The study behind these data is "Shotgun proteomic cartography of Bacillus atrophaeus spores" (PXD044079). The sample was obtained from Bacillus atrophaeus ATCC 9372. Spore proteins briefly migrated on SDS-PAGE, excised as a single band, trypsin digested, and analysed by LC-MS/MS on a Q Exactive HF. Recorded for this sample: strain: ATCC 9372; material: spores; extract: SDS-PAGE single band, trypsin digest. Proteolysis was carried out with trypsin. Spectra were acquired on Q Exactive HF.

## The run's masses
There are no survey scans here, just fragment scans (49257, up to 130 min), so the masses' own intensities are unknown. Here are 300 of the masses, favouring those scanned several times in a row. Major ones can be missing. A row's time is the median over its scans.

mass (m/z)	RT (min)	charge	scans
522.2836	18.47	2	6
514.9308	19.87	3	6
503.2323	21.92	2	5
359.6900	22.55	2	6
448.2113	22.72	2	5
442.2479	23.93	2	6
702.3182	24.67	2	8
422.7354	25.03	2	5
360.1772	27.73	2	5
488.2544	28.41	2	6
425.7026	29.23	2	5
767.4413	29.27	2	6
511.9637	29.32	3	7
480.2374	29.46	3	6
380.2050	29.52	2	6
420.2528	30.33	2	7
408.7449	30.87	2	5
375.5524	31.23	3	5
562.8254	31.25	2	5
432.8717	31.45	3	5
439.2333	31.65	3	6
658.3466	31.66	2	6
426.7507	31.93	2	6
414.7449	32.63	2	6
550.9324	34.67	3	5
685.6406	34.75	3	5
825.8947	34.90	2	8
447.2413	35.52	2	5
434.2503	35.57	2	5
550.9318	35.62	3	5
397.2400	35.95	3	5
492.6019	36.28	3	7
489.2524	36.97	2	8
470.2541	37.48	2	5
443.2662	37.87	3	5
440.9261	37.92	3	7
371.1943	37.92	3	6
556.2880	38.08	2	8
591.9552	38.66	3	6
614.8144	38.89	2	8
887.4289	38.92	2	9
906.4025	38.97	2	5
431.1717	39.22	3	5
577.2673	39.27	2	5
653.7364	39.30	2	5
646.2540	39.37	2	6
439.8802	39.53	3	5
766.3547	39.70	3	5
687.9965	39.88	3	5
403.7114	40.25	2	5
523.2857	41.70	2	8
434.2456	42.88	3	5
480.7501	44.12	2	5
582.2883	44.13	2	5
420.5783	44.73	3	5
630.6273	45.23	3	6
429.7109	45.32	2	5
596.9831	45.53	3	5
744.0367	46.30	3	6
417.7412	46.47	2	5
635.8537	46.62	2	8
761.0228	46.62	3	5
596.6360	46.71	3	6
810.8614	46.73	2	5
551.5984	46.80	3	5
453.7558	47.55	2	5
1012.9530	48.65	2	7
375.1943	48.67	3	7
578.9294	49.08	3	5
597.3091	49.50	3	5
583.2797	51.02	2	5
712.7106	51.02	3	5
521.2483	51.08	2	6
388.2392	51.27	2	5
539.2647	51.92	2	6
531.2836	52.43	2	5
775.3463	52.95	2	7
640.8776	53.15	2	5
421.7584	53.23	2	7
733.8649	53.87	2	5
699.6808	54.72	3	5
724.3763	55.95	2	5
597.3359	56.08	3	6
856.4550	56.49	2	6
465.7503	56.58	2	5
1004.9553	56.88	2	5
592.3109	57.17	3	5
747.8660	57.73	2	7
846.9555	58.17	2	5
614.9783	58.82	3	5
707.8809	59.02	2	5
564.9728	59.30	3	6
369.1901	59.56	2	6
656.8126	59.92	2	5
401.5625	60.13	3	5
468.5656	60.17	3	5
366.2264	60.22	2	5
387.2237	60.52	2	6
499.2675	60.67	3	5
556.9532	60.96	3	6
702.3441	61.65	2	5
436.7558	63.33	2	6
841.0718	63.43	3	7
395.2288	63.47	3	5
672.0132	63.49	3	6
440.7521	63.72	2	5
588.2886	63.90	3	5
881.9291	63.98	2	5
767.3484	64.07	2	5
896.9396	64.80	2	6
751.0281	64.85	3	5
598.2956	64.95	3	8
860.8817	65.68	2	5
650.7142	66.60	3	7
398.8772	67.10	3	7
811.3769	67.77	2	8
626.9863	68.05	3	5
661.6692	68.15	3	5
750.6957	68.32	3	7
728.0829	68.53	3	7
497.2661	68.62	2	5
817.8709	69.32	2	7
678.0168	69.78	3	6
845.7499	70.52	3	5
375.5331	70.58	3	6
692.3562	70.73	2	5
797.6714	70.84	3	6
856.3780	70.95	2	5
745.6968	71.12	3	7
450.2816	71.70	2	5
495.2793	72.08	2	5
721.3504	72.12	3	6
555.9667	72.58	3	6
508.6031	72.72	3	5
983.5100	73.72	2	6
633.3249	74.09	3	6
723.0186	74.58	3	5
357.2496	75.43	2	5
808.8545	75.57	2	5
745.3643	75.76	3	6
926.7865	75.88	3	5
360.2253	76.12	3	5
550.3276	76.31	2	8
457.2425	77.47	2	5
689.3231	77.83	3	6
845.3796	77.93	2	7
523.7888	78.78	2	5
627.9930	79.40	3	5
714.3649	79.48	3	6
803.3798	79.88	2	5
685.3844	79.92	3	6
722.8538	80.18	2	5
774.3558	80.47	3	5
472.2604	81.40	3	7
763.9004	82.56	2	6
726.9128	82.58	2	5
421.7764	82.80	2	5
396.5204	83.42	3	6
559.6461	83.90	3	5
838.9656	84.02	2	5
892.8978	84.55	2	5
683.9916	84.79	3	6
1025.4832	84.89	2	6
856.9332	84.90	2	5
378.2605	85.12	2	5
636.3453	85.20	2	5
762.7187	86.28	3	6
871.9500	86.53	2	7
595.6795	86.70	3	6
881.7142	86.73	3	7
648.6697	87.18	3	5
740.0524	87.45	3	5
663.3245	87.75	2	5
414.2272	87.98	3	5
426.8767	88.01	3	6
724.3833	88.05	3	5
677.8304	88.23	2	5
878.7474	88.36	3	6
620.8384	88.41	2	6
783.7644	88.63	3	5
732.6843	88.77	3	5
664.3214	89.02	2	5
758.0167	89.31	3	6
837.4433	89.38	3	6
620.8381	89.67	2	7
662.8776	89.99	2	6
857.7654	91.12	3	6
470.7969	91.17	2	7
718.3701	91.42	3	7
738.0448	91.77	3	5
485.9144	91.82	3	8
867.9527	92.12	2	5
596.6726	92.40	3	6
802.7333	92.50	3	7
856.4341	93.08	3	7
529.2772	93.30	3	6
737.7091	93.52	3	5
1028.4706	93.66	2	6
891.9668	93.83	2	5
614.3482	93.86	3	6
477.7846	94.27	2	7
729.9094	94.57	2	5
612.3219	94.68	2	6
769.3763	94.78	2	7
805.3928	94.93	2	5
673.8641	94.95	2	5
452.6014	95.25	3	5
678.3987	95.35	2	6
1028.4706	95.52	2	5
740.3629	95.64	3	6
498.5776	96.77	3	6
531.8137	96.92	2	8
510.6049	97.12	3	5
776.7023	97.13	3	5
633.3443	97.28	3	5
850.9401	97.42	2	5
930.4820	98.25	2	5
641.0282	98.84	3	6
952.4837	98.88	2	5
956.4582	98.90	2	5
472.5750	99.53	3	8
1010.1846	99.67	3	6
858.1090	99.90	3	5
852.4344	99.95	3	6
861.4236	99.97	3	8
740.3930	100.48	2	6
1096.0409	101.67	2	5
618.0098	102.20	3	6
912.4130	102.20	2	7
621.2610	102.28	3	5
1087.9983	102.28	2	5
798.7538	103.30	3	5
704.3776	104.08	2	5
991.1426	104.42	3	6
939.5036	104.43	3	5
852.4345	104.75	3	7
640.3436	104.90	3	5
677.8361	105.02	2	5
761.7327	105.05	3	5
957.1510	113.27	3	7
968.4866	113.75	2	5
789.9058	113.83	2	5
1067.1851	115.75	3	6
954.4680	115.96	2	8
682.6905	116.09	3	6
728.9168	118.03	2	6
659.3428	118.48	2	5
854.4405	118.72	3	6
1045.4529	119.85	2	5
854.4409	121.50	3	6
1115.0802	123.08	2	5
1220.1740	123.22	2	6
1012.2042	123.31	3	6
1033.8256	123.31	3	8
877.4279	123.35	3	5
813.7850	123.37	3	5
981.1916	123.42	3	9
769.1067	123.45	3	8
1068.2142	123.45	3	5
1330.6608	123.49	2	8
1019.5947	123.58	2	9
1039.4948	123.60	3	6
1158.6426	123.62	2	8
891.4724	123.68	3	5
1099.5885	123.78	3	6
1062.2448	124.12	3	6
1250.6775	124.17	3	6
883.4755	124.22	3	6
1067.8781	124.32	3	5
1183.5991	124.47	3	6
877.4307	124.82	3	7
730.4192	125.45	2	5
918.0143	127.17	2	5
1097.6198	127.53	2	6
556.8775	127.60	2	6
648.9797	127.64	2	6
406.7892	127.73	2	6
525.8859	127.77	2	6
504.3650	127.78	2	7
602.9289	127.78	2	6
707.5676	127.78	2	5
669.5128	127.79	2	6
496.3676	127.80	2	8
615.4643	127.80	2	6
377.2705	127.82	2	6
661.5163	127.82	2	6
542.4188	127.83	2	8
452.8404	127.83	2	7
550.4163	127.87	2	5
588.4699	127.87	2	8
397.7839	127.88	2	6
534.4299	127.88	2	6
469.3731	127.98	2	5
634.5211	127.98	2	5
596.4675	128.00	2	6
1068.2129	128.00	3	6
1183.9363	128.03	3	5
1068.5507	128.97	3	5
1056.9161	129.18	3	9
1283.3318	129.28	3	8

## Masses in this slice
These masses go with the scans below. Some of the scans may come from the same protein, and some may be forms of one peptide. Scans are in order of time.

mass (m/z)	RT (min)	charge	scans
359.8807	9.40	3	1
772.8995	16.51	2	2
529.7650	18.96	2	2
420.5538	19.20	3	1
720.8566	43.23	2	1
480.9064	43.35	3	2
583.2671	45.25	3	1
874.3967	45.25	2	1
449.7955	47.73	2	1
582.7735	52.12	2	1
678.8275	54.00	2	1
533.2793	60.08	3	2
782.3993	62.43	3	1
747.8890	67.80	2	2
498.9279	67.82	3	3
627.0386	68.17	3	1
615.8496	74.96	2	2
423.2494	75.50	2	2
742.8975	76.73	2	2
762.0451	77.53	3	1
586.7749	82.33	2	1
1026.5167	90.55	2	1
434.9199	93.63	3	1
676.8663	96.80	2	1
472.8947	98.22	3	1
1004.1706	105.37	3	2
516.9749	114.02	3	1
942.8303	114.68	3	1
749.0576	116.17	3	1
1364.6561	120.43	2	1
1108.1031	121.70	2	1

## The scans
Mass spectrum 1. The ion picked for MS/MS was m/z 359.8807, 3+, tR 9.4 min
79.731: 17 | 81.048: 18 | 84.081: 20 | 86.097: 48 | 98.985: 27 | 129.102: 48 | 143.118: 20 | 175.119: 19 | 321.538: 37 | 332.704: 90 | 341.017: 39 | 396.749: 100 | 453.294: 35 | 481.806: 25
Peptide: DGLKPVHRR (almost certain, 99%)
Peak annotations: 175.12 [y1], 332.70 [y5++], 396.75 [y6++], 453.29 [y7++], 481.81 [y8++], 321.54 [y8+++], 84.08 [imm(K-NH3)], 86.10 [imm(L/I)]

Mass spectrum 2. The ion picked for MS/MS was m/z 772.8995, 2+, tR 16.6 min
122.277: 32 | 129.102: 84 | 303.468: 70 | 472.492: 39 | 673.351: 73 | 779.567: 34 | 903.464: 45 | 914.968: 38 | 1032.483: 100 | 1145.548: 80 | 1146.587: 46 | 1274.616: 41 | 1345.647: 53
Peptide: AKAEIEETPSGKER (highly likely, 90%)
Peak annotations: 673.35 [y6], 903.46 [y8], 1032.48 [y9], 1145.55 [y10], 1274.62 [y11], 1345.65 [y12]

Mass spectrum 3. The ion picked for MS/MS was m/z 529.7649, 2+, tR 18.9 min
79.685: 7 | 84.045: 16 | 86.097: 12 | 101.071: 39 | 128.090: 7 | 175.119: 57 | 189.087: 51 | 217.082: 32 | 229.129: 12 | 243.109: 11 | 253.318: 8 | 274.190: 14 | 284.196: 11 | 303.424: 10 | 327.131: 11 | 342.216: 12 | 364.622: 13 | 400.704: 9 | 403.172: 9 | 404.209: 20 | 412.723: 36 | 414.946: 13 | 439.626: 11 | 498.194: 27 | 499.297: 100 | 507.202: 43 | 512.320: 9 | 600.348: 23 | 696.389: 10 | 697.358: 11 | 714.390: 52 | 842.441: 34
Peptide: SEQNTPQVR (almost certain, 99%)
Peak annotations: 175.12 [y1], 274.19 [y2], 499.30 [y4], 600.35 [y5], 714.39 [y6], 842.44 [y7], 217.08 [b2], 696.39 [y6-H2O], 697.36 [y6-NH3], 412.72 [y7-H2O++], 327.13 [b3-H2O], 189.09 [a2], 243.11 [int(QN)], 84.05 [imm(E-H2O)], 101.07 [imm(Q)]

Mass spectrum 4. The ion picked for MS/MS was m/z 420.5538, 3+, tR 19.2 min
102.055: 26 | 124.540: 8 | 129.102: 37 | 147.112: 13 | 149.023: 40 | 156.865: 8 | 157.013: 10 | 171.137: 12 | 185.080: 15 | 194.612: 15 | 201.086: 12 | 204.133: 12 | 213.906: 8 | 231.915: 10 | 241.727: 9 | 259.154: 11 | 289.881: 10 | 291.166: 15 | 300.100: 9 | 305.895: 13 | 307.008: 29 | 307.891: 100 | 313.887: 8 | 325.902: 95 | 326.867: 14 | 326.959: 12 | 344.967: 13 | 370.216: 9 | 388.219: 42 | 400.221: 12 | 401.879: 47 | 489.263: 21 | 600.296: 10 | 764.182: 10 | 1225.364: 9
Peptide: AKAEIEETPSGK (almost certain, 99%)
Peak annotations: 147.11 [y1], 204.13 [y2], 291.17 [y3], 388.22 [y4], 194.61 [y4++], 489.26 [y5], 400.22 [b4], 129.10 [y1-H2O], 600.30 [y6-H2O], 102.06 [imm(E)]

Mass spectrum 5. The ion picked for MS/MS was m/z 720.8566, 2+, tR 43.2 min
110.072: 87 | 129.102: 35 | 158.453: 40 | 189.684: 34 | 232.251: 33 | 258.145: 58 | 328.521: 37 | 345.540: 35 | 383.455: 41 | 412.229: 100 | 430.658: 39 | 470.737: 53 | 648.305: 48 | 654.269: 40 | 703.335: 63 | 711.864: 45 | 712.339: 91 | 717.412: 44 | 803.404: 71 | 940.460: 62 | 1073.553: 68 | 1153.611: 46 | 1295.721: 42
Peptide: QC(cam)LVHYLDHQK (highly likely, 90%)
Peak annotations: 412.23 [y3], 803.40 [y6], 940.46 [y7], 470.74 [y7++], 129.10 [y1-H2O], 258.15 [y2-NH3], 648.31 [y10-NH3++], 711.86 [prec-H2O++], 712.34 [prec-NH3++], 110.07 [imm(H)]

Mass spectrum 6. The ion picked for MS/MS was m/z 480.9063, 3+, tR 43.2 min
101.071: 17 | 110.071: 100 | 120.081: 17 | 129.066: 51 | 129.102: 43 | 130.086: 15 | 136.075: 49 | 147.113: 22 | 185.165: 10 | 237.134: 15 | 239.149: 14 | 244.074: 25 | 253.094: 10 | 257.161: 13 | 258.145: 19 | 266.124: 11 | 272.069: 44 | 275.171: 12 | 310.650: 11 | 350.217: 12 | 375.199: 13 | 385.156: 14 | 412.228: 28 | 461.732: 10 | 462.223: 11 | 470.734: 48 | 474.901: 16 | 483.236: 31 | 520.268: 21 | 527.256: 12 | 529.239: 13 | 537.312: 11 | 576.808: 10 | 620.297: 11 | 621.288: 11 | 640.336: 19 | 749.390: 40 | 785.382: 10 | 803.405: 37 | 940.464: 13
Same neutral mass as scan 5, at another charge and at about the same time. Recurring here: that scan's y3, y6, y7 and y7++.
Peptide: QC(cam)LVHYLDHQK (almost certain, 99%)
Peak annotations: 147.11 [y1], 275.17 [y2], 412.23 [y3], 527.26 [y4], 640.34 [y5], 803.41 [y6], 940.46 [y7], 470.73 [y7++], 520.27 [y8++], 576.81 [y9++], 129.10 [y1-H2O], 130.09 [y1-NH3], 257.16 [y2-H2O], 258.15 [y2-NH3], 461.73 [y7-H2O++], 462.22 [y7-NH3++], 272.07 [b2-NH3], 385.16 [b3-NH3], 483.24 [b4-H2O], 620.30 [b5-H2O], 310.65 [b5-H2O++], 101.07 [a1], 474.90 [prec-H2O+++], 237.13 [int(VH)], 253.09 [int(DH)], 266.12 [int(HQ)], 350.22 [int(LVH)], 529.24 [int(HYLD)], 110.07 [imm(H)], 136.08 [imm(Y)]

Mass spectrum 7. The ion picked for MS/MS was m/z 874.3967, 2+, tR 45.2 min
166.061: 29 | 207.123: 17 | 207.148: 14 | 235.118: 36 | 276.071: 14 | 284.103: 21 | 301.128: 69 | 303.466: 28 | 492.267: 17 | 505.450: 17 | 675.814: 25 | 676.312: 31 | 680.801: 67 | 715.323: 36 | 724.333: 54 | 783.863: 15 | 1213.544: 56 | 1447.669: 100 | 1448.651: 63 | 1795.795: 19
Peptide: YHPHGDSAVYESMVR (highly likely, 90%)
Peak annotations: 492.27 [y4], 1213.54 [y11], 675.81 [y12++], 1447.67 [y13], 724.33 [y13++], 301.13 [b2], 715.32 [y13-H2O++], 783.86 [y14-H2O++], 207.12 [int(HP-CO)], 235.12 [int(HP)], 676.31 [y12++ iso1]

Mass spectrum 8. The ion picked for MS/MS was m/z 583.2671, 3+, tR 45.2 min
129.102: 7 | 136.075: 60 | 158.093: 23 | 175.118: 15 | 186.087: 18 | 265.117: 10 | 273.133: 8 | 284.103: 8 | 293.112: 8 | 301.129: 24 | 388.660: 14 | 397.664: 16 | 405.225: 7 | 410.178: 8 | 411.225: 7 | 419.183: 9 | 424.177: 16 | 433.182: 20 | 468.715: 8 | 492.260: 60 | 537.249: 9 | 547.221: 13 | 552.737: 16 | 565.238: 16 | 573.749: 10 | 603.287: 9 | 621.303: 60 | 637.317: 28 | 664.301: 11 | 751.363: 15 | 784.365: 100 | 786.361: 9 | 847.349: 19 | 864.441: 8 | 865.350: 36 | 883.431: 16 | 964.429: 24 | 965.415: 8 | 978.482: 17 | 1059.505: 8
Peptide: YHPHGDSAVYESMVR (almost certain, 99%)
Peak annotations: 175.12 [y1], 405.23 [y3], 492.26 [y4], 621.30 [y5], 784.37 [y6], 883.43 [y7], 301.13 [b2], 397.66 [b7++], 865.35 [b8], 433.18 [b8++], 964.43 [b9], 158.09 [y1-NH3], 603.29 [y5-H2O], 388.66 [b7-H2O++], 847.35 [b8-H2O], 424.18 [b8-H2O++], 273.13 [a2], 265.12 [int(YE-CO)], 293.11 [int(YE)], 565.24 [int(PHGDSA)], 136.08 [imm(Y)]
Likely co-fragmented peptide: NANLNPETYK (2+, m/z 582.29): 186.09 [b2], 411.23 [y3], 637.32 [y5], 751.36 [y6], 864.44 [y7], 978.48 [y8]

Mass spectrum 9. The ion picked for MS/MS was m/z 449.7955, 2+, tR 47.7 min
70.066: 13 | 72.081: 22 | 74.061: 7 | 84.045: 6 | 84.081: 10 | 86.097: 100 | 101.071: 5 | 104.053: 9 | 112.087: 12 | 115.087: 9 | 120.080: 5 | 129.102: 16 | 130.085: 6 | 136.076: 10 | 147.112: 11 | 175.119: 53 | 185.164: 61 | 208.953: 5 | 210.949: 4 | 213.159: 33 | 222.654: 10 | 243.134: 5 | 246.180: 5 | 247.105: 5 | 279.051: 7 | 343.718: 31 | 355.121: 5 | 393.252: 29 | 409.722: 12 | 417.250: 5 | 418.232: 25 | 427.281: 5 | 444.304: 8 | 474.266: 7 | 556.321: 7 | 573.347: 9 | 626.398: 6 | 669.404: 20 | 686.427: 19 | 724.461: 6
Peptide: IVIEIRR (almost certain, 99%)
Peak annotations: 175.12 [y1], 444.30 [y3], 573.35 [y4], 686.43 [y5], 343.72 [y5++], 393.25 [y6++], 213.16 [b2], 724.46 [b6], 427.28 [y3-NH3], 556.32 [y4-NH3], 669.40 [y5-NH3], 185.16 [a2], 243.13 [int(IE)], 72.08 [imm(V)], 84.05 [imm(E-H2O)], 86.10 [imm(L/I)], 112.09 [imm(R-NH3)]

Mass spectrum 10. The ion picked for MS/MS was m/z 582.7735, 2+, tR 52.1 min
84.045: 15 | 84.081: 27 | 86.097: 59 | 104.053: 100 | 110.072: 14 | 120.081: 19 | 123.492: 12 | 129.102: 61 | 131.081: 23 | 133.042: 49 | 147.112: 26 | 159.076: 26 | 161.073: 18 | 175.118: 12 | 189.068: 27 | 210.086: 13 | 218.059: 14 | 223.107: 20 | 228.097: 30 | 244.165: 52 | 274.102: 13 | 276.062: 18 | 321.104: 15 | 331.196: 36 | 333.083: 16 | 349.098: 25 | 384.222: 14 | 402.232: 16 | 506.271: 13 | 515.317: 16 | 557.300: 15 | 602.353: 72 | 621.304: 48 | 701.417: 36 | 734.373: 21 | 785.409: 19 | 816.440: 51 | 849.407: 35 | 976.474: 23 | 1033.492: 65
Peptide: MGC(cam)DVSIASPK (almost certain, 99%)
Peak annotations: 147.11 [y1], 244.17 [y2], 331.20 [y3], 402.23 [y4], 515.32 [y5], 602.35 [y6], 701.42 [y7], 816.44 [y8], 976.47 [y9], 1033.49 [y10], 189.07 [b2], 349.10 [b3], 129.10 [y1-H2O], 384.22 [y4-H2O], 161.07 [a2], 321.10 [a3], 131.08 [int(AS-CO)], 159.08 [int(AS)], 218.06 [int(GC(cam))], 276.06 [int(C(cam)D)], 333.08 [int(GC(cam)D)], 84.08 [imm(K-NH3)], 86.10 [imm(L/I)], 104.05 [imm(M)], 133.04 [imm(C(cam))]

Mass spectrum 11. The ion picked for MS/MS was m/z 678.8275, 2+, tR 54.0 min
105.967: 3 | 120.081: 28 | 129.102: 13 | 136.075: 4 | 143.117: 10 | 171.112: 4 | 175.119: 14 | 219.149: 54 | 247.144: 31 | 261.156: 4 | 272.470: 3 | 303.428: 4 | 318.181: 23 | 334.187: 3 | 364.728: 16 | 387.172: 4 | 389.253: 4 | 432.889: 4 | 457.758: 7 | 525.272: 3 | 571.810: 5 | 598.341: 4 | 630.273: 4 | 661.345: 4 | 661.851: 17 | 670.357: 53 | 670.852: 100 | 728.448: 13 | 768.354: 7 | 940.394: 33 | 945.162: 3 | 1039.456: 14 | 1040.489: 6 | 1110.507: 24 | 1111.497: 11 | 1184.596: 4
Peptide: FVAVGDQDTYNK (almost certain, 99%)
Peak annotations: 261.16 [y2], 525.27 [y4], 768.35 [y6], 940.39 [y8], 1110.51 [y10], 247.14 [b2], 318.18 [b3], 129.10 [y1-H2O], 219.15 [a2], 143.12 [int(VA-CO)], 171.11 [int(VA)], 120.08 [imm(F)], 136.08 [imm(Y)]

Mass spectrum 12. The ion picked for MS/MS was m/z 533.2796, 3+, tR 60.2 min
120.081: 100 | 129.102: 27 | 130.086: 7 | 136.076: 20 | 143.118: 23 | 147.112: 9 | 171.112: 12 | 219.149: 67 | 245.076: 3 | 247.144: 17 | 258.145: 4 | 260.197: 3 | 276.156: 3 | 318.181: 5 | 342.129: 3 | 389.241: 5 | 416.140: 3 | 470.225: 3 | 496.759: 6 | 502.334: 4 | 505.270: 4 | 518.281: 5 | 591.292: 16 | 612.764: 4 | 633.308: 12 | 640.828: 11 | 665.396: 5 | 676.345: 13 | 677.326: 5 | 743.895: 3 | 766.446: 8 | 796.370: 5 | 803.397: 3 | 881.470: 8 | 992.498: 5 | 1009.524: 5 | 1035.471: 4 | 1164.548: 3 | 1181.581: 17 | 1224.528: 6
Against scan 11, this peptide measures about 241.18 Da heavier. The peaks in common include that scan's b2 and b3. Shifted by that mass: scan 11's y2 to 502.33 (y4 here), y4 to 766.45 (y6 here), y6 to 1009.52 (y8 here), y8 to 1181.58 (y10 here).
Peptide: FVAVGDQDTYNKLK (almost certain, 99%)
Peak annotations: 147.11 [y1], 260.20 [y2], 502.33 [y4], 665.40 [y5], 766.45 [y6], 881.47 [y7], 1009.52 [y8], 505.27 [y8++], 1181.58 [y10], 591.29 [y10++], 640.83 [y11++], 676.35 [y12++], 247.14 [b2], 318.18 [b3], 129.10 [y1-H2O], 130.09 [y1-NH3], 992.50 [y8-NH3], 496.76 [y8-NH3++], 1164.55 [y10-NH3], 219.15 [a2], 143.12 [int(VA-CO)], 171.11 [int(VA)], 416.14 [int(GDQD)], 120.08 [imm(F)], 136.08 [imm(Y)]
Likely co-fragmented peptide: FVKPEDSYDELEK (3+, m/z 533.59): 276.16 [y2], 389.24 [y3], 518.28 [y4], 633.31 [y5], 796.37 [y6], 803.40 [b7], 1224.53 [y10]

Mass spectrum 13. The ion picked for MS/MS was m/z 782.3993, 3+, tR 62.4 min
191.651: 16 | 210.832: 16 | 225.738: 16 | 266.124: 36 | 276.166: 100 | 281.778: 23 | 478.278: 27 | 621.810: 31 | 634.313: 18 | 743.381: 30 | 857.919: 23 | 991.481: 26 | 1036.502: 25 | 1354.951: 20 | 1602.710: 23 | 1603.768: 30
Peptide: HQVIHQPSLSDIQEVDKDTR (highly likely, 90%)
Peak annotations: 276.17 [y2], 634.31 [y5], 266.12 [b2], 478.28 [b4], 743.38 [b6], 621.81 [b11++]

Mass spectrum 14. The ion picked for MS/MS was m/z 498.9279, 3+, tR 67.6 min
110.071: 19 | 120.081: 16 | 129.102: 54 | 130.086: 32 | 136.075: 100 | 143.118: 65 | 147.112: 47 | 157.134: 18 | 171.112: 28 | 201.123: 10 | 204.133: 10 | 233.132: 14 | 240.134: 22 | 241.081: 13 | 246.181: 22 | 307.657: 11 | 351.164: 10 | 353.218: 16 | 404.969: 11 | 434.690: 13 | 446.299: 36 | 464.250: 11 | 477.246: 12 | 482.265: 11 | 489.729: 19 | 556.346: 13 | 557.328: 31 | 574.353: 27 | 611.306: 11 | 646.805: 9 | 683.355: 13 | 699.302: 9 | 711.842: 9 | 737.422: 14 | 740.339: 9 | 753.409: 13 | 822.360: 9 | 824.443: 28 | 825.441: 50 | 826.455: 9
Peptide: EKIEEEYQSLVK (almost certain, 99%)
Peak annotations: 147.11 [y1], 246.18 [y2], 446.30 [y4], 574.35 [y5], 737.42 [y6], 683.36 [y11++], 129.10 [y1-H2O], 130.09 [y1-NH3], 556.35 [y5-H2O], 557.33 [y5-NH3], 240.13 [b2-H2O], 353.22 [b3-H2O], 482.27 [b4-H2O], 611.31 [b5-H2O], 740.34 [b6-H2O], 201.12 [int(SL)], 136.08 [imm(Y)]

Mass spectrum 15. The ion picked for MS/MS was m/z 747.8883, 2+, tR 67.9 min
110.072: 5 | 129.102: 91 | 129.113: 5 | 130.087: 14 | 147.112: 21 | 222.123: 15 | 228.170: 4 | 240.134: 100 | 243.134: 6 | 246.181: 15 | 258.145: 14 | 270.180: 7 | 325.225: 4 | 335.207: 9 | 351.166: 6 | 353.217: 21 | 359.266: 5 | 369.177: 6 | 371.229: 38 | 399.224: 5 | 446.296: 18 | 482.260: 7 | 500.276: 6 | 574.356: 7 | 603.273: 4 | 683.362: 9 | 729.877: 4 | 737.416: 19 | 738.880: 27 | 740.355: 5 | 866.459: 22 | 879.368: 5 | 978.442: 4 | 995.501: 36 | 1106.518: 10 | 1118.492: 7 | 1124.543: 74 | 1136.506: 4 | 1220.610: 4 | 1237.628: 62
Same neutral mass as scan 14, in a different charge state and at about the same time. Recurring here: that scan's y1, y2, y4, y5, y6 and y11++.
Peptide: EKIEEEYQSLVK (almost certain, 99%)
Peak annotations: 147.11 [y1], 246.18 [y2], 359.27 [y3], 446.30 [y4], 574.36 [y5], 737.42 [y6], 866.46 [y7], 995.50 [y8], 1124.54 [y9], 1237.63 [y10], 683.36 [y11++], 258.15 [b2], 371.23 [b3], 500.28 [b4], 1136.51 [b9], 129.10 [y1-H2O], 130.09 [y1-NH3], 228.17 [y2-H2O], 1220.61 [y10-NH3], 240.13 [b2-H2O], 353.22 [b3-H2O], 482.26 [b4-H2O], 1118.49 [b9-H2O], 738.88 [prec-H2O++], 243.13 [int(IE)]

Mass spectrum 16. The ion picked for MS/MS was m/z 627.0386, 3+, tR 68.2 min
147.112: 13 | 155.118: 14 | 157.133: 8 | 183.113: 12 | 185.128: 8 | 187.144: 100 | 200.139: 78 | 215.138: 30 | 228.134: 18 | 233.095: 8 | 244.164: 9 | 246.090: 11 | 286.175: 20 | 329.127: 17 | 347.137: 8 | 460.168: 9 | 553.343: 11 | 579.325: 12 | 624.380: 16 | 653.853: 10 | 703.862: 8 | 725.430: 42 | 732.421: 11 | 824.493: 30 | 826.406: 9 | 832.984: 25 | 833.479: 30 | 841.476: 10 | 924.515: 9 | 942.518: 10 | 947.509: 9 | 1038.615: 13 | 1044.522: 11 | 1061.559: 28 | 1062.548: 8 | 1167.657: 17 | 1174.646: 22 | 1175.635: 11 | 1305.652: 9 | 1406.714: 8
Peptide: TIALANKETLVTAGHIVK (almost certain, 99%)
Peak annotations: 147.11 [y1], 553.34 [y5], 624.38 [y6], 725.43 [y7], 824.49 [y8], 1038.62 [y10], 1167.66 [y11], 832.98 [y16++], 215.14 [b2], 286.18 [b3], 841.48 [b8], 942.52 [b9], 732.42 [y14-NH3++], 924.52 [b9-H2O], 187.14 [a2], 157.13 [int(IA-CO)], 185.13 [int(IA)], 833.48 [y16++ iso1]

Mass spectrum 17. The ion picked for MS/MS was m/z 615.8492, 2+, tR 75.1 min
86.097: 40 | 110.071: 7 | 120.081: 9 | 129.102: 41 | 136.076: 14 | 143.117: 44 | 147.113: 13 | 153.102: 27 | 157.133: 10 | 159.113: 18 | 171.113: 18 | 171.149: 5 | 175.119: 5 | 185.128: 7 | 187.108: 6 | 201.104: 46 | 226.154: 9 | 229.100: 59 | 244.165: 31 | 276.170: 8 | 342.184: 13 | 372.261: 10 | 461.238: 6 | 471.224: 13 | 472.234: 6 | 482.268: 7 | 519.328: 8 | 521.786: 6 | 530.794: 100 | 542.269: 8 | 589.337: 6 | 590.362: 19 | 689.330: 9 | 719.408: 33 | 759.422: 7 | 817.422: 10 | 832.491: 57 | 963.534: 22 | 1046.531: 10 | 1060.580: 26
Peptide: AVPMIEAFKPK (almost certain, 99%)
Peak annotations: 147.11 [y1], 244.17 [y2], 372.26 [y3], 519.33 [y4], 590.36 [y5], 719.41 [y6], 832.49 [y7], 963.53 [y8], 482.27 [y8++], 1060.58 [y9], 530.79 [y9++], 171.11 [b2], 129.10 [y1-H2O], 226.15 [y2-H2O], 521.79 [y9-H2O++], 153.10 [b2-H2O], 143.12 [a2], 201.10 [int(PM-CO)], 229.10 [int(PM)], 276.17 [int(FK)], 342.18 [int(PMI)], 461.24 [int(IEAF)], 471.22 [int(PMIE)], 689.33 [int(PMIEAF)], 86.10 [imm(L/I)], 120.08 [imm(F)]

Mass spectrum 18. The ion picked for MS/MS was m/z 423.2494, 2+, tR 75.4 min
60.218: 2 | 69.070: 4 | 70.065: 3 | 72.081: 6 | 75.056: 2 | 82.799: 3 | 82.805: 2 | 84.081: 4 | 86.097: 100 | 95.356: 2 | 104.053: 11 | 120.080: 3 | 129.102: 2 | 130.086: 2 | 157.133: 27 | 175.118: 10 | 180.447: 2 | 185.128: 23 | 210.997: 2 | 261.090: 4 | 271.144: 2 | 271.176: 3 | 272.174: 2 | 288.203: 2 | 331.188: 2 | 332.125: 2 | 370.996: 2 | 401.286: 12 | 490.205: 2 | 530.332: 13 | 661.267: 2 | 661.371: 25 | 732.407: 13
Peptide: IAMEILR (almost certain, 99%)
Peak annotations: 175.12 [y1], 288.20 [y2], 401.29 [y3], 530.33 [y4], 661.37 [y5], 331.19 [y5++], 732.41 [y6], 185.13 [b2], 271.18 [y2-NH3], 157.13 [a2], 261.09 [int(ME)], 332.13 [int(AME)], 86.10 [imm(L/I)], 104.05 [imm(M)]

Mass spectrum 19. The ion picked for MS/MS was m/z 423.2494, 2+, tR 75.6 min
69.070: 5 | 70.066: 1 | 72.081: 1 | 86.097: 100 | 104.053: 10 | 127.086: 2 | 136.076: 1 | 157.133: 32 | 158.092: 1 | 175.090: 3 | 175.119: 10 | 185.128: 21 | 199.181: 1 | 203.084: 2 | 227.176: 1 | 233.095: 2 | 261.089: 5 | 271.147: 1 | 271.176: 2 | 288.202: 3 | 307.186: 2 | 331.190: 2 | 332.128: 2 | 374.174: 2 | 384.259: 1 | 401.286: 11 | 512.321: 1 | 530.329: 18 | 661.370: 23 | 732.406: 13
The same precursor as scan 18 and at about the same time. Recurring here: scan 18's b2, y1, y2, y3, y4, y5, y5++ and y6.
Peptide: IAMEILR (almost certain, 99%)
Peak annotations: 175.12 [y1], 288.20 [y2], 401.29 [y3], 530.33 [y4], 661.37 [y5], 331.19 [y5++], 732.41 [y6], 185.13 [b2], 158.09 [y1-NH3], 271.18 [y2-NH3], 384.26 [y3-NH3], 512.32 [y4-H2O], 157.13 [a2], 175.09 [int(AM-CO)], 199.18 [int(IL-CO)], 203.08 [int(AM)], 227.18 [int(IL)], 233.10 [int(ME-CO)], 261.09 [int(ME)], 332.13 [int(AME)], 374.17 [int(MEI)], 86.10 [imm(L/I)], 104.05 [imm(M)]

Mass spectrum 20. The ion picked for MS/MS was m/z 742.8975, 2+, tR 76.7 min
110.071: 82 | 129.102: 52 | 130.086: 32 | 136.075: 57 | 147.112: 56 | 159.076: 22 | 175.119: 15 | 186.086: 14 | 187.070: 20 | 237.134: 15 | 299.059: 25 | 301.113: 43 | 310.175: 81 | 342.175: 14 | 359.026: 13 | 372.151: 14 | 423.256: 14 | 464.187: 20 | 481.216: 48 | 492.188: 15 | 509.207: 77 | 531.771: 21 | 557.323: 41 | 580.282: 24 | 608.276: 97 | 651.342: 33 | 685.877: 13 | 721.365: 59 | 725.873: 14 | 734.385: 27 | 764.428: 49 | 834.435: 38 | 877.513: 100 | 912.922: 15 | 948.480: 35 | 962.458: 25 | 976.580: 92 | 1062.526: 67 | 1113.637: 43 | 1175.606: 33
Peptide: DANAHVILNNLYK (almost certain, 99%)
Peak annotations: 147.11 [y1], 310.18 [y2], 423.26 [y3], 651.34 [y5], 764.43 [y6], 877.51 [y7], 976.58 [y8], 1113.64 [y9], 557.32 [y9++], 187.07 [b2], 301.11 [b3], 372.15 [b4], 509.21 [b5], 608.28 [b6], 721.37 [b7], 834.44 [b8], 948.48 [b9], 1062.53 [b10], 531.77 [b10++], 1175.61 [b11], 129.10 [y1-H2O], 130.09 [y1-NH3], 492.19 [b5-NH3], 159.08 [a2], 481.22 [a5], 580.28 [a6], 734.39 [prec-NH3++], 186.09 [int(AN)], 237.13 [int(HV)], 342.18 [int(LNN)], 110.07 [imm(H)], 136.08 [imm(Y)]

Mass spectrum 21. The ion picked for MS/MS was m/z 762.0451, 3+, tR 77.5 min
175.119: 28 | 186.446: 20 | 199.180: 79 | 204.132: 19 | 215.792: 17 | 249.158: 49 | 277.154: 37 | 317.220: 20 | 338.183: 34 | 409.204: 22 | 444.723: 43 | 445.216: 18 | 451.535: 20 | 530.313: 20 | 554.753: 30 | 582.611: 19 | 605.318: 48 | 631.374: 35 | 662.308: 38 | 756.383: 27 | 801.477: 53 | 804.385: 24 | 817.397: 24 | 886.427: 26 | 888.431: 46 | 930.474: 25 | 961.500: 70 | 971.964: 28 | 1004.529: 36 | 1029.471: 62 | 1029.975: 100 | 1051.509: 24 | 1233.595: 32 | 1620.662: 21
Peptide: HVRPDPDAYGSQC(cam)GLTEILR (highly likely, 90%)
Peak annotations: 175.12 [y1], 631.37 [y5], 801.48 [y7], 961.50 [y8], 605.32 [b5], 817.40 [b7], 409.20 [b7++], 888.43 [b8], 444.72 [b8++], 1051.51 [b9], 554.75 [b10++], 662.31 [b12++]

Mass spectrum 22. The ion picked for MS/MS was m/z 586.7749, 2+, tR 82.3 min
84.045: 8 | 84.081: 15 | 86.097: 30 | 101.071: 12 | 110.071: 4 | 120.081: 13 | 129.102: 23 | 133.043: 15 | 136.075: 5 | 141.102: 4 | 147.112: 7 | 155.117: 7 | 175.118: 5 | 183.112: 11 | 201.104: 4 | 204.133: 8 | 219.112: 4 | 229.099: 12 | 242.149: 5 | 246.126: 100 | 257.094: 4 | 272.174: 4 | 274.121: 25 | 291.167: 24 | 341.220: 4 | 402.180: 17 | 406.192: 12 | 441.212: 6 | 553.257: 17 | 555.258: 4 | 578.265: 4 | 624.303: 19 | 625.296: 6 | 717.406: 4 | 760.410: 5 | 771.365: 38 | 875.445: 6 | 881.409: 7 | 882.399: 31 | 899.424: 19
Peptide: C(cam)LQFAFDSGK (almost certain, 99%)
Peak annotations: 147.11 [y1], 204.13 [y2], 291.17 [y3], 406.19 [y4], 553.26 [y5], 624.30 [y6], 771.37 [y7], 899.42 [y8], 274.12 [b2], 402.18 [b3], 129.10 [y1-H2O], 881.41 [y8-H2O], 882.40 [y8-NH3], 441.21 [y8-H2O++], 133.04 [a1], 246.13 [a2], 578.27 [prec-NH3++], 219.11 [int(FA)], 242.15 [int(LQ)], 84.05 [imm(Q-NH3)], 84.08 [imm(K-NH3)], 86.10 [imm(L/I)], 101.07 [imm(Q)], 120.08 [imm(F)]

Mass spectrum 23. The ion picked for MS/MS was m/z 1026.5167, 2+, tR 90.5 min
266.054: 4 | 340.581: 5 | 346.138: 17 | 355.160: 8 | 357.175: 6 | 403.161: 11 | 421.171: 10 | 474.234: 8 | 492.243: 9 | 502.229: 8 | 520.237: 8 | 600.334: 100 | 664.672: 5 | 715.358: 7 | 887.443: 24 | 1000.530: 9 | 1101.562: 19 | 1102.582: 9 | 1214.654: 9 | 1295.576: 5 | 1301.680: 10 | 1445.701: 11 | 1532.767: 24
Peptide: EYAGVSGSSITLTADPGEAVK (highly likely, 90%)
Peak annotations: 600.33 [y6], 715.36 [y7], 887.44 [y9], 1000.53 [y10], 1101.56 [y11], 1214.65 [y12], 1301.68 [y13], 1532.77 [y16], 421.17 [b4], 520.24 [b5], 346.14 [b3-H2O], 403.16 [b4-H2O], 502.23 [b5-H2O], 492.24 [a5], 355.16 [int(PGEA)], 357.18 [int(GEAV)]

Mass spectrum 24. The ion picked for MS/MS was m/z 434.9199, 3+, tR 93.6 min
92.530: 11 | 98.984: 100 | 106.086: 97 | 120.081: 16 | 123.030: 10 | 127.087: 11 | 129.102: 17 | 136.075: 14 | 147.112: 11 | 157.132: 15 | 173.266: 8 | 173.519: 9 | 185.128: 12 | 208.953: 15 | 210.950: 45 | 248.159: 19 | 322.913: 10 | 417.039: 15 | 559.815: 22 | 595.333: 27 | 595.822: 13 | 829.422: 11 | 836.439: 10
Peptide: IAMEILRDITK (highly likely, 90%)
Peak annotations: 147.11 [y1], 248.16 [y2], 559.82 [y9++], 595.33 [y10++], 185.13 [b2], 129.10 [y1-H2O], 157.13 [a2]

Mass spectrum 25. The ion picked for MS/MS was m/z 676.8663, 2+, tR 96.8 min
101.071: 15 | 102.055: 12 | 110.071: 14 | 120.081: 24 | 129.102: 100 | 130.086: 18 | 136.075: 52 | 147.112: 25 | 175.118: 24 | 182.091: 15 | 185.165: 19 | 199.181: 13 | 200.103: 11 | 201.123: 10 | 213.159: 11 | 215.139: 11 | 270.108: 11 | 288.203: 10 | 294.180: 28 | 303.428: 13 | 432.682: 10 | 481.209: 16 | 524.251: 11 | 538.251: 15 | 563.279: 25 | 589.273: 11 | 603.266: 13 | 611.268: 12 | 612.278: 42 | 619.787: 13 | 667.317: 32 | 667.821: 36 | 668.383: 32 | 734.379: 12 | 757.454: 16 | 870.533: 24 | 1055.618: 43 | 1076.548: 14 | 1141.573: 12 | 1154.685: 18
Peptide: VLSGYVDAIM(ox)IR (highly likely, 90%)
Peak annotations: 175.12 [y1], 288.20 [y2], 213.16 [b2], 734.38 [b7], 185.17 [a2], 136.08 [imm(Y)]

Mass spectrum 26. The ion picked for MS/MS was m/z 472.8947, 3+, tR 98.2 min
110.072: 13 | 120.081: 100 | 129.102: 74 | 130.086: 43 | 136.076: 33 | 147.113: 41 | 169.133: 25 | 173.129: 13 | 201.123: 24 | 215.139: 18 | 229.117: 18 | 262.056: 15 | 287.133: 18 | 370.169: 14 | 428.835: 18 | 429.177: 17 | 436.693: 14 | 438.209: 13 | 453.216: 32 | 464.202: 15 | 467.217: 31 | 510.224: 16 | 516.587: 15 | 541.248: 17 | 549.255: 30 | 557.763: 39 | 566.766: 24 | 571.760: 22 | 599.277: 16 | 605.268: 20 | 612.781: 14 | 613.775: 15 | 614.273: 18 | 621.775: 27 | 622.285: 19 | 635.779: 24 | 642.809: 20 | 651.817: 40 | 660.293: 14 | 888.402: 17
Peptide: NGLIEQFSLTEK + a calcium ion in place of two protons (+37.947 Da) (site open) (less likely, 35%); else anything else (more likely than not, 65%)
Peak annotations: 147.11 [y1], 510.22 [y8++], 566.77 [y9++], 651.82 [y11++], 129.10 [y1-H2O], 130.09 [y1-NH3], 557.76 [y9-H2O++], 642.81 [y11-H2O++], 467.22 [prec-NH3+++], 120.08 [imm(F)]

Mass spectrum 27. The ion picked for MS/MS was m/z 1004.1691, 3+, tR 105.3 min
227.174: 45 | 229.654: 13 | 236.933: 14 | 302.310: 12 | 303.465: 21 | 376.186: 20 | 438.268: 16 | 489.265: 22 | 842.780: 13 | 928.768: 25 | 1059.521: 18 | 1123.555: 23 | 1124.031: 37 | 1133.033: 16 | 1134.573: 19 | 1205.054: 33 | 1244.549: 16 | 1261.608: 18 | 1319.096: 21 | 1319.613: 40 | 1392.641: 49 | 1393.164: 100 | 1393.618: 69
Peptide: unidentified

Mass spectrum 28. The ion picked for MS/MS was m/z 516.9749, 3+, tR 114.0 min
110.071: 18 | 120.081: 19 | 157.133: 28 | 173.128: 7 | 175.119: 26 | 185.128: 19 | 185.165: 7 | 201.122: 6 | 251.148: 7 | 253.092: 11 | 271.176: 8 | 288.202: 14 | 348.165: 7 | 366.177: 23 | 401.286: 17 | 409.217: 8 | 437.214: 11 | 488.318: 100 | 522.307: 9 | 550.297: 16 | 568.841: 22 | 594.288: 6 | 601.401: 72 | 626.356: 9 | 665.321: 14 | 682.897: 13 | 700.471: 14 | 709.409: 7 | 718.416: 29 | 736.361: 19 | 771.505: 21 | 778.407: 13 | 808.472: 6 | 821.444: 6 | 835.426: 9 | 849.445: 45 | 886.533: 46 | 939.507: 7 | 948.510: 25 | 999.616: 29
Peptide: IALDHLDAVISLIR (almost certain, 99%)
Peak annotations: 175.12 [y1], 288.20 [y2], 401.29 [y3], 488.32 [y4], 601.40 [y5], 700.47 [y6], 771.51 [y7], 886.53 [y8], 999.62 [y9], 568.84 [y10++], 626.36 [y11++], 682.90 [y12++], 718.42 [y13++], 185.13 [b2], 550.30 [b5], 778.41 [b7], 849.45 [b8], 948.51 [b9], 271.18 [y2-NH3], 709.41 [y13-H2O++], 157.13 [a2], 821.44 [a8], 173.13 [int(IS-CO)], 201.12 [int(IS)], 251.15 [int(HL)], 253.09 [int(DH)], 366.18 [int(LDH)], 437.21 [int(ALDH)], 110.07 [imm(H)]

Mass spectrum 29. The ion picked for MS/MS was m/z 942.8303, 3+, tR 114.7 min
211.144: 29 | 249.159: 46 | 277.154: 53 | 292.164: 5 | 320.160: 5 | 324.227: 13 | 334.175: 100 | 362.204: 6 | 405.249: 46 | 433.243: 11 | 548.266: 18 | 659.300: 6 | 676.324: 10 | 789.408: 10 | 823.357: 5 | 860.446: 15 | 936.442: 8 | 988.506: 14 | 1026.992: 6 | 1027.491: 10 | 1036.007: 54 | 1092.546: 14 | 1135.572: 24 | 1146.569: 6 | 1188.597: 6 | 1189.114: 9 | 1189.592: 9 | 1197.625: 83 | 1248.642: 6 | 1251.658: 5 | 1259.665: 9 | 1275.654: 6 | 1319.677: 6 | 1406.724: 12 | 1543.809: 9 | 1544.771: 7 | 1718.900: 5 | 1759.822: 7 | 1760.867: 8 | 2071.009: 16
Peptide: IYGVPLLPVDSEHSAIFQALQGEQSK (almost certain, 99%)
Peak annotations: 362.20 [y3], 548.27 [y5], 676.32 [y6], 789.41 [y7], 860.45 [y8], 988.51 [y9], 1135.57 [y10], 1248.64 [y11], 1406.72 [y13], 2071.01 [y19], 1036.01 [y19++], 1092.55 [y20++], 1197.63 [y22++], 1275.65 [y24++], 277.15 [b2], 334.18 [b3], 433.24 [b4], 659.30 [y6-NH3], 1026.99 [y19-H2O++], 1027.49 [y19-NH3++], 1189.11 [y22-NH3++], 249.16 [a2], 405.25 [a4], 211.14 [int(PL)], 320.16 [int(YGV)], 324.23 [int(PLL)]

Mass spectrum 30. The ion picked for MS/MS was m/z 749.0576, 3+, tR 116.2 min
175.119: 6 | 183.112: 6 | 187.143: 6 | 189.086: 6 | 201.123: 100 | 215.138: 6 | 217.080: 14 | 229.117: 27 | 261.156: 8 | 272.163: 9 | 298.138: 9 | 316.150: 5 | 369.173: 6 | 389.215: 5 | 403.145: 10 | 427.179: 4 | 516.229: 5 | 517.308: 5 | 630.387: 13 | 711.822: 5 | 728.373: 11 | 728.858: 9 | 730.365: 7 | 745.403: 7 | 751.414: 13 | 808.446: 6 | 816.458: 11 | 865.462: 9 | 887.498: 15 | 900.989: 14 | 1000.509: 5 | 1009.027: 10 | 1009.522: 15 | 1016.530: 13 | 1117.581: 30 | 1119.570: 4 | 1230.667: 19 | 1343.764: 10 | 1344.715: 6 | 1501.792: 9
Peptide: DLSEADISALLTEAADLKQNK (almost certain, 99%)
Peak annotations: 261.16 [y2], 389.22 [y3], 517.31 [y4], 630.39 [y5], 816.46 [y7], 887.50 [y8], 1016.53 [y9], 1117.58 [y10], 1230.67 [y11], 1343.76 [y12], 751.41 [y14++], 865.46 [y16++], 900.99 [y17++], 1009.03 [y19++], 229.12 [b2], 316.15 [b3], 516.23 [b5], 1000.51 [y19-NH3++], 298.14 [b3-H2O], 427.18 [b4-H2O], 201.12 [a2], 187.14 [int(LT-CO)], 189.09 [int(SE-CO)], 215.14 [int(LT)], 217.08 [int(SE)], 403.15 [int(SEAD)], 1009.52 [y19++ iso1]

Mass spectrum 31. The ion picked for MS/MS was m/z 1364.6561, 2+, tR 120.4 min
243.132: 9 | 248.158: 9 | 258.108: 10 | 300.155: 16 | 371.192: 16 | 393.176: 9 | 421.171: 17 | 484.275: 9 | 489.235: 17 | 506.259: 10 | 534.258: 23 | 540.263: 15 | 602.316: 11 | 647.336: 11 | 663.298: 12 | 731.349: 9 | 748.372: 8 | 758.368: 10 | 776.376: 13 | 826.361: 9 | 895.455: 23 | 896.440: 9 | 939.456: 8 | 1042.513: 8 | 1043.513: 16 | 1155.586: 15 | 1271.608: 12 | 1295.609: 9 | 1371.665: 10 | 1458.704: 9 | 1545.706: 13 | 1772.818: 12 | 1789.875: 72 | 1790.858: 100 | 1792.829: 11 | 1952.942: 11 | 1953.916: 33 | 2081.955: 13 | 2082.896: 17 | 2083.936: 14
Peptide: YAGELIEYPFSSTDLFNQLYETK (almost certain, 99%)
Peak annotations: 248.16 [y2], 540.26 [y4], 895.46 [y7], 1042.51 [y8], 1155.59 [y9], 1371.67 [y11], 1545.71 [y13], 1789.88 [y15], 1952.94 [y16], 2081.96 [y17], 421.17 [b4], 534.26 [b5], 647.34 [b6], 776.38 [b7], 939.46 [b8], 1458.70 [b13], 1772.82 [y15-NH3], 758.37 [b7-H2O], 393.18 [a4], 506.26 [a5], 243.13 [int(EL)], 258.11 [int(AGE)], 300.16 [int(GEL)], 371.19 [int(AGEL)]

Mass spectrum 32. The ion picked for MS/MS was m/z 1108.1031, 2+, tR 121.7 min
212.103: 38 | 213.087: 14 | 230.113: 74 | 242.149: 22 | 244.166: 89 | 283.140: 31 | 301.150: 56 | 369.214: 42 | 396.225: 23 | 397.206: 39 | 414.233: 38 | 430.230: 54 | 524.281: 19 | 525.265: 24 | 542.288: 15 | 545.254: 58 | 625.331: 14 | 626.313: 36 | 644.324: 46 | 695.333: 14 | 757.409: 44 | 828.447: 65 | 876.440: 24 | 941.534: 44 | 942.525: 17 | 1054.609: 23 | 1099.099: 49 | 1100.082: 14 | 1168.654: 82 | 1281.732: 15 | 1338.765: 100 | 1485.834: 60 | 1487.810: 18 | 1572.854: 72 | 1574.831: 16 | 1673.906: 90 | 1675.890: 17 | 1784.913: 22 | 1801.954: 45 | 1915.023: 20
Peptide: QTALQTSFGINLLALVDGEPK (almost certain, 99%)
Peak annotations: 244.17 [y2], 430.23 [y4], 545.25 [y5], 644.32 [y6], 757.41 [y7], 828.45 [y8], 941.53 [y9], 1054.61 [y10], 1168.65 [y11], 1281.73 [y12], 1338.77 [y13], 1485.83 [y14], 1572.85 [y15], 1673.91 [y16], 1801.95 [y17], 1915.02 [y18], 230.11 [b2], 301.15 [b3], 414.23 [b4], 542.29 [b5], 1784.91 [y17-NH3], 212.10 [b2-H2O], 213.09 [b2-NH3], 283.14 [b3-H2O], 396.23 [b4-H2O], 397.21 [b4-NH3], 524.28 [b5-H2O], 525.27 [b5-NH3], 625.33 [b6-H2O], 626.31 [b6-NH3], 1099.10 [prec-H2O++], 242.15 [int(LQ)]

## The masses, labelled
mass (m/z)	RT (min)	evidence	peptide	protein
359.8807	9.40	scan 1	DGLKPVHRR	gyrA
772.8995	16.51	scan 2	AKAEIEETPSGKER	gyrA
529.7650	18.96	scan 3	SEQNTPQVR	gyrA
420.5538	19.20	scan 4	AKAEIEETPSGK	gyrA
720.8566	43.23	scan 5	QC(cam)LVHYLDHQK	gyrA
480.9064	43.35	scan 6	QC(cam)LVHYLDHQK	gyrA
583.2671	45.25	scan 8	YHPHGDSAVYESMVR	gyrA
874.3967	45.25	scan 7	YHPHGDSAVYESMVR	gyrA
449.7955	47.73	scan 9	IVIEIRR	gyrA
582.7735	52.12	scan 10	MGC(cam)DVSIASPK	arcB
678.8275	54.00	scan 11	FVAVGDQDTYNK	dxr
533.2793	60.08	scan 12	FVAVGDQDTYNKLK	dxr
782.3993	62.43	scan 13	HQVIHQPSLSDIQEVDKDTR	dxr
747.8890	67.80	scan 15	EKIEEEYQSLVK	gyrA
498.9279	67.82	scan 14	EKIEEEYQSLVK	gyrA
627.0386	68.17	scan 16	TIALANKETLVTAGHIVK	dxr
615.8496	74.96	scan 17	AVPMIEAFKPK	dxr
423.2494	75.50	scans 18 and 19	IAMEILR	gyrA
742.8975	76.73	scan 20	DANAHVILNNLYK	gyrA
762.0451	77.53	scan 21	HVRPDPDAYGSQC(cam)GLTEILR	Oligoribonuclease (NanoRNAse), 3',5'-bisphosphate nucleotidase (A0ABM5M057)
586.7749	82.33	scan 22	C(cam)LQFAFDSGK	dxr
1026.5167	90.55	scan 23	EYAGVSGSSITLTADPGEAVK	arcB
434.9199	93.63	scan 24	IAMEILRDITK	gyrA
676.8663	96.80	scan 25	VLSGYVDAIM(ox)IR	arcB
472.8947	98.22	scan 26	NGLIEQFSLTEK + a calcium ion in place of two protons (+37.947 Da) (site open) (only a guess)	gyrA, if the peptide is right
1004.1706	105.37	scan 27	not assigned	-
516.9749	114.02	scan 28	IALDHLDAVISLIR	gyrA
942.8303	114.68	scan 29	IYGVPLLPVDSEHSAIFQALQGEQSK	dxr
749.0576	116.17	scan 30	DLSEADISALLTEAADLKQNK	arcB
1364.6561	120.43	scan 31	YAGELIEYPFSSTDLFNQLYETK	Oligoribonuclease (NanoRNAse), 3',5'-bisphosphate nucleotidase (A0ABM5M057)
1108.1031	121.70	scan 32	QTALQTSFGINLLALVDGEPK	gyrA

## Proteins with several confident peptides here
- Scans 1, 2, 3, 4, 5, 6, 7, 8, 9, 14, 15, 18, 19, 20, 24, 28 and 32: 13 peptides of DNA gyrase subunit A (gyrA, A0ABM5M3A3). These scans cover residues 2-10, 40-48, 78-92, 131-141, 245-258, 303-343, 349-359, 385-398 and 438-449 of its 821 residues. Scan 26 may belong here too.
- Scans 10, 23, 25 and 30: 4 peptides of Ornithine carbamoyltransferase, catabolic (arcB, A0ABM5LUQ2). These scans cover residues 23-43, 101-112, 182-192 and 206-226 of its 317 residues.
- Scans 11, 12, 13, 16, 17, 22 and 29: 7 peptides of 1-deoxy-D-xylulose 5-phosphate reductoisomerase (dxr, A0ABM5LWK5). These scans cover residues 42-66, 117-134, 139-164, 306-315 and 356-375 of its 383 residues.
- Scans 21 and 31: 2 peptides of Oligoribonuclease (NanoRNAse), 3',5'-bisphosphate nucleotidase (BATR1942_12420, A0ABM5M057). These scans cover residues 20-39 and 172-194 of its 313 residues.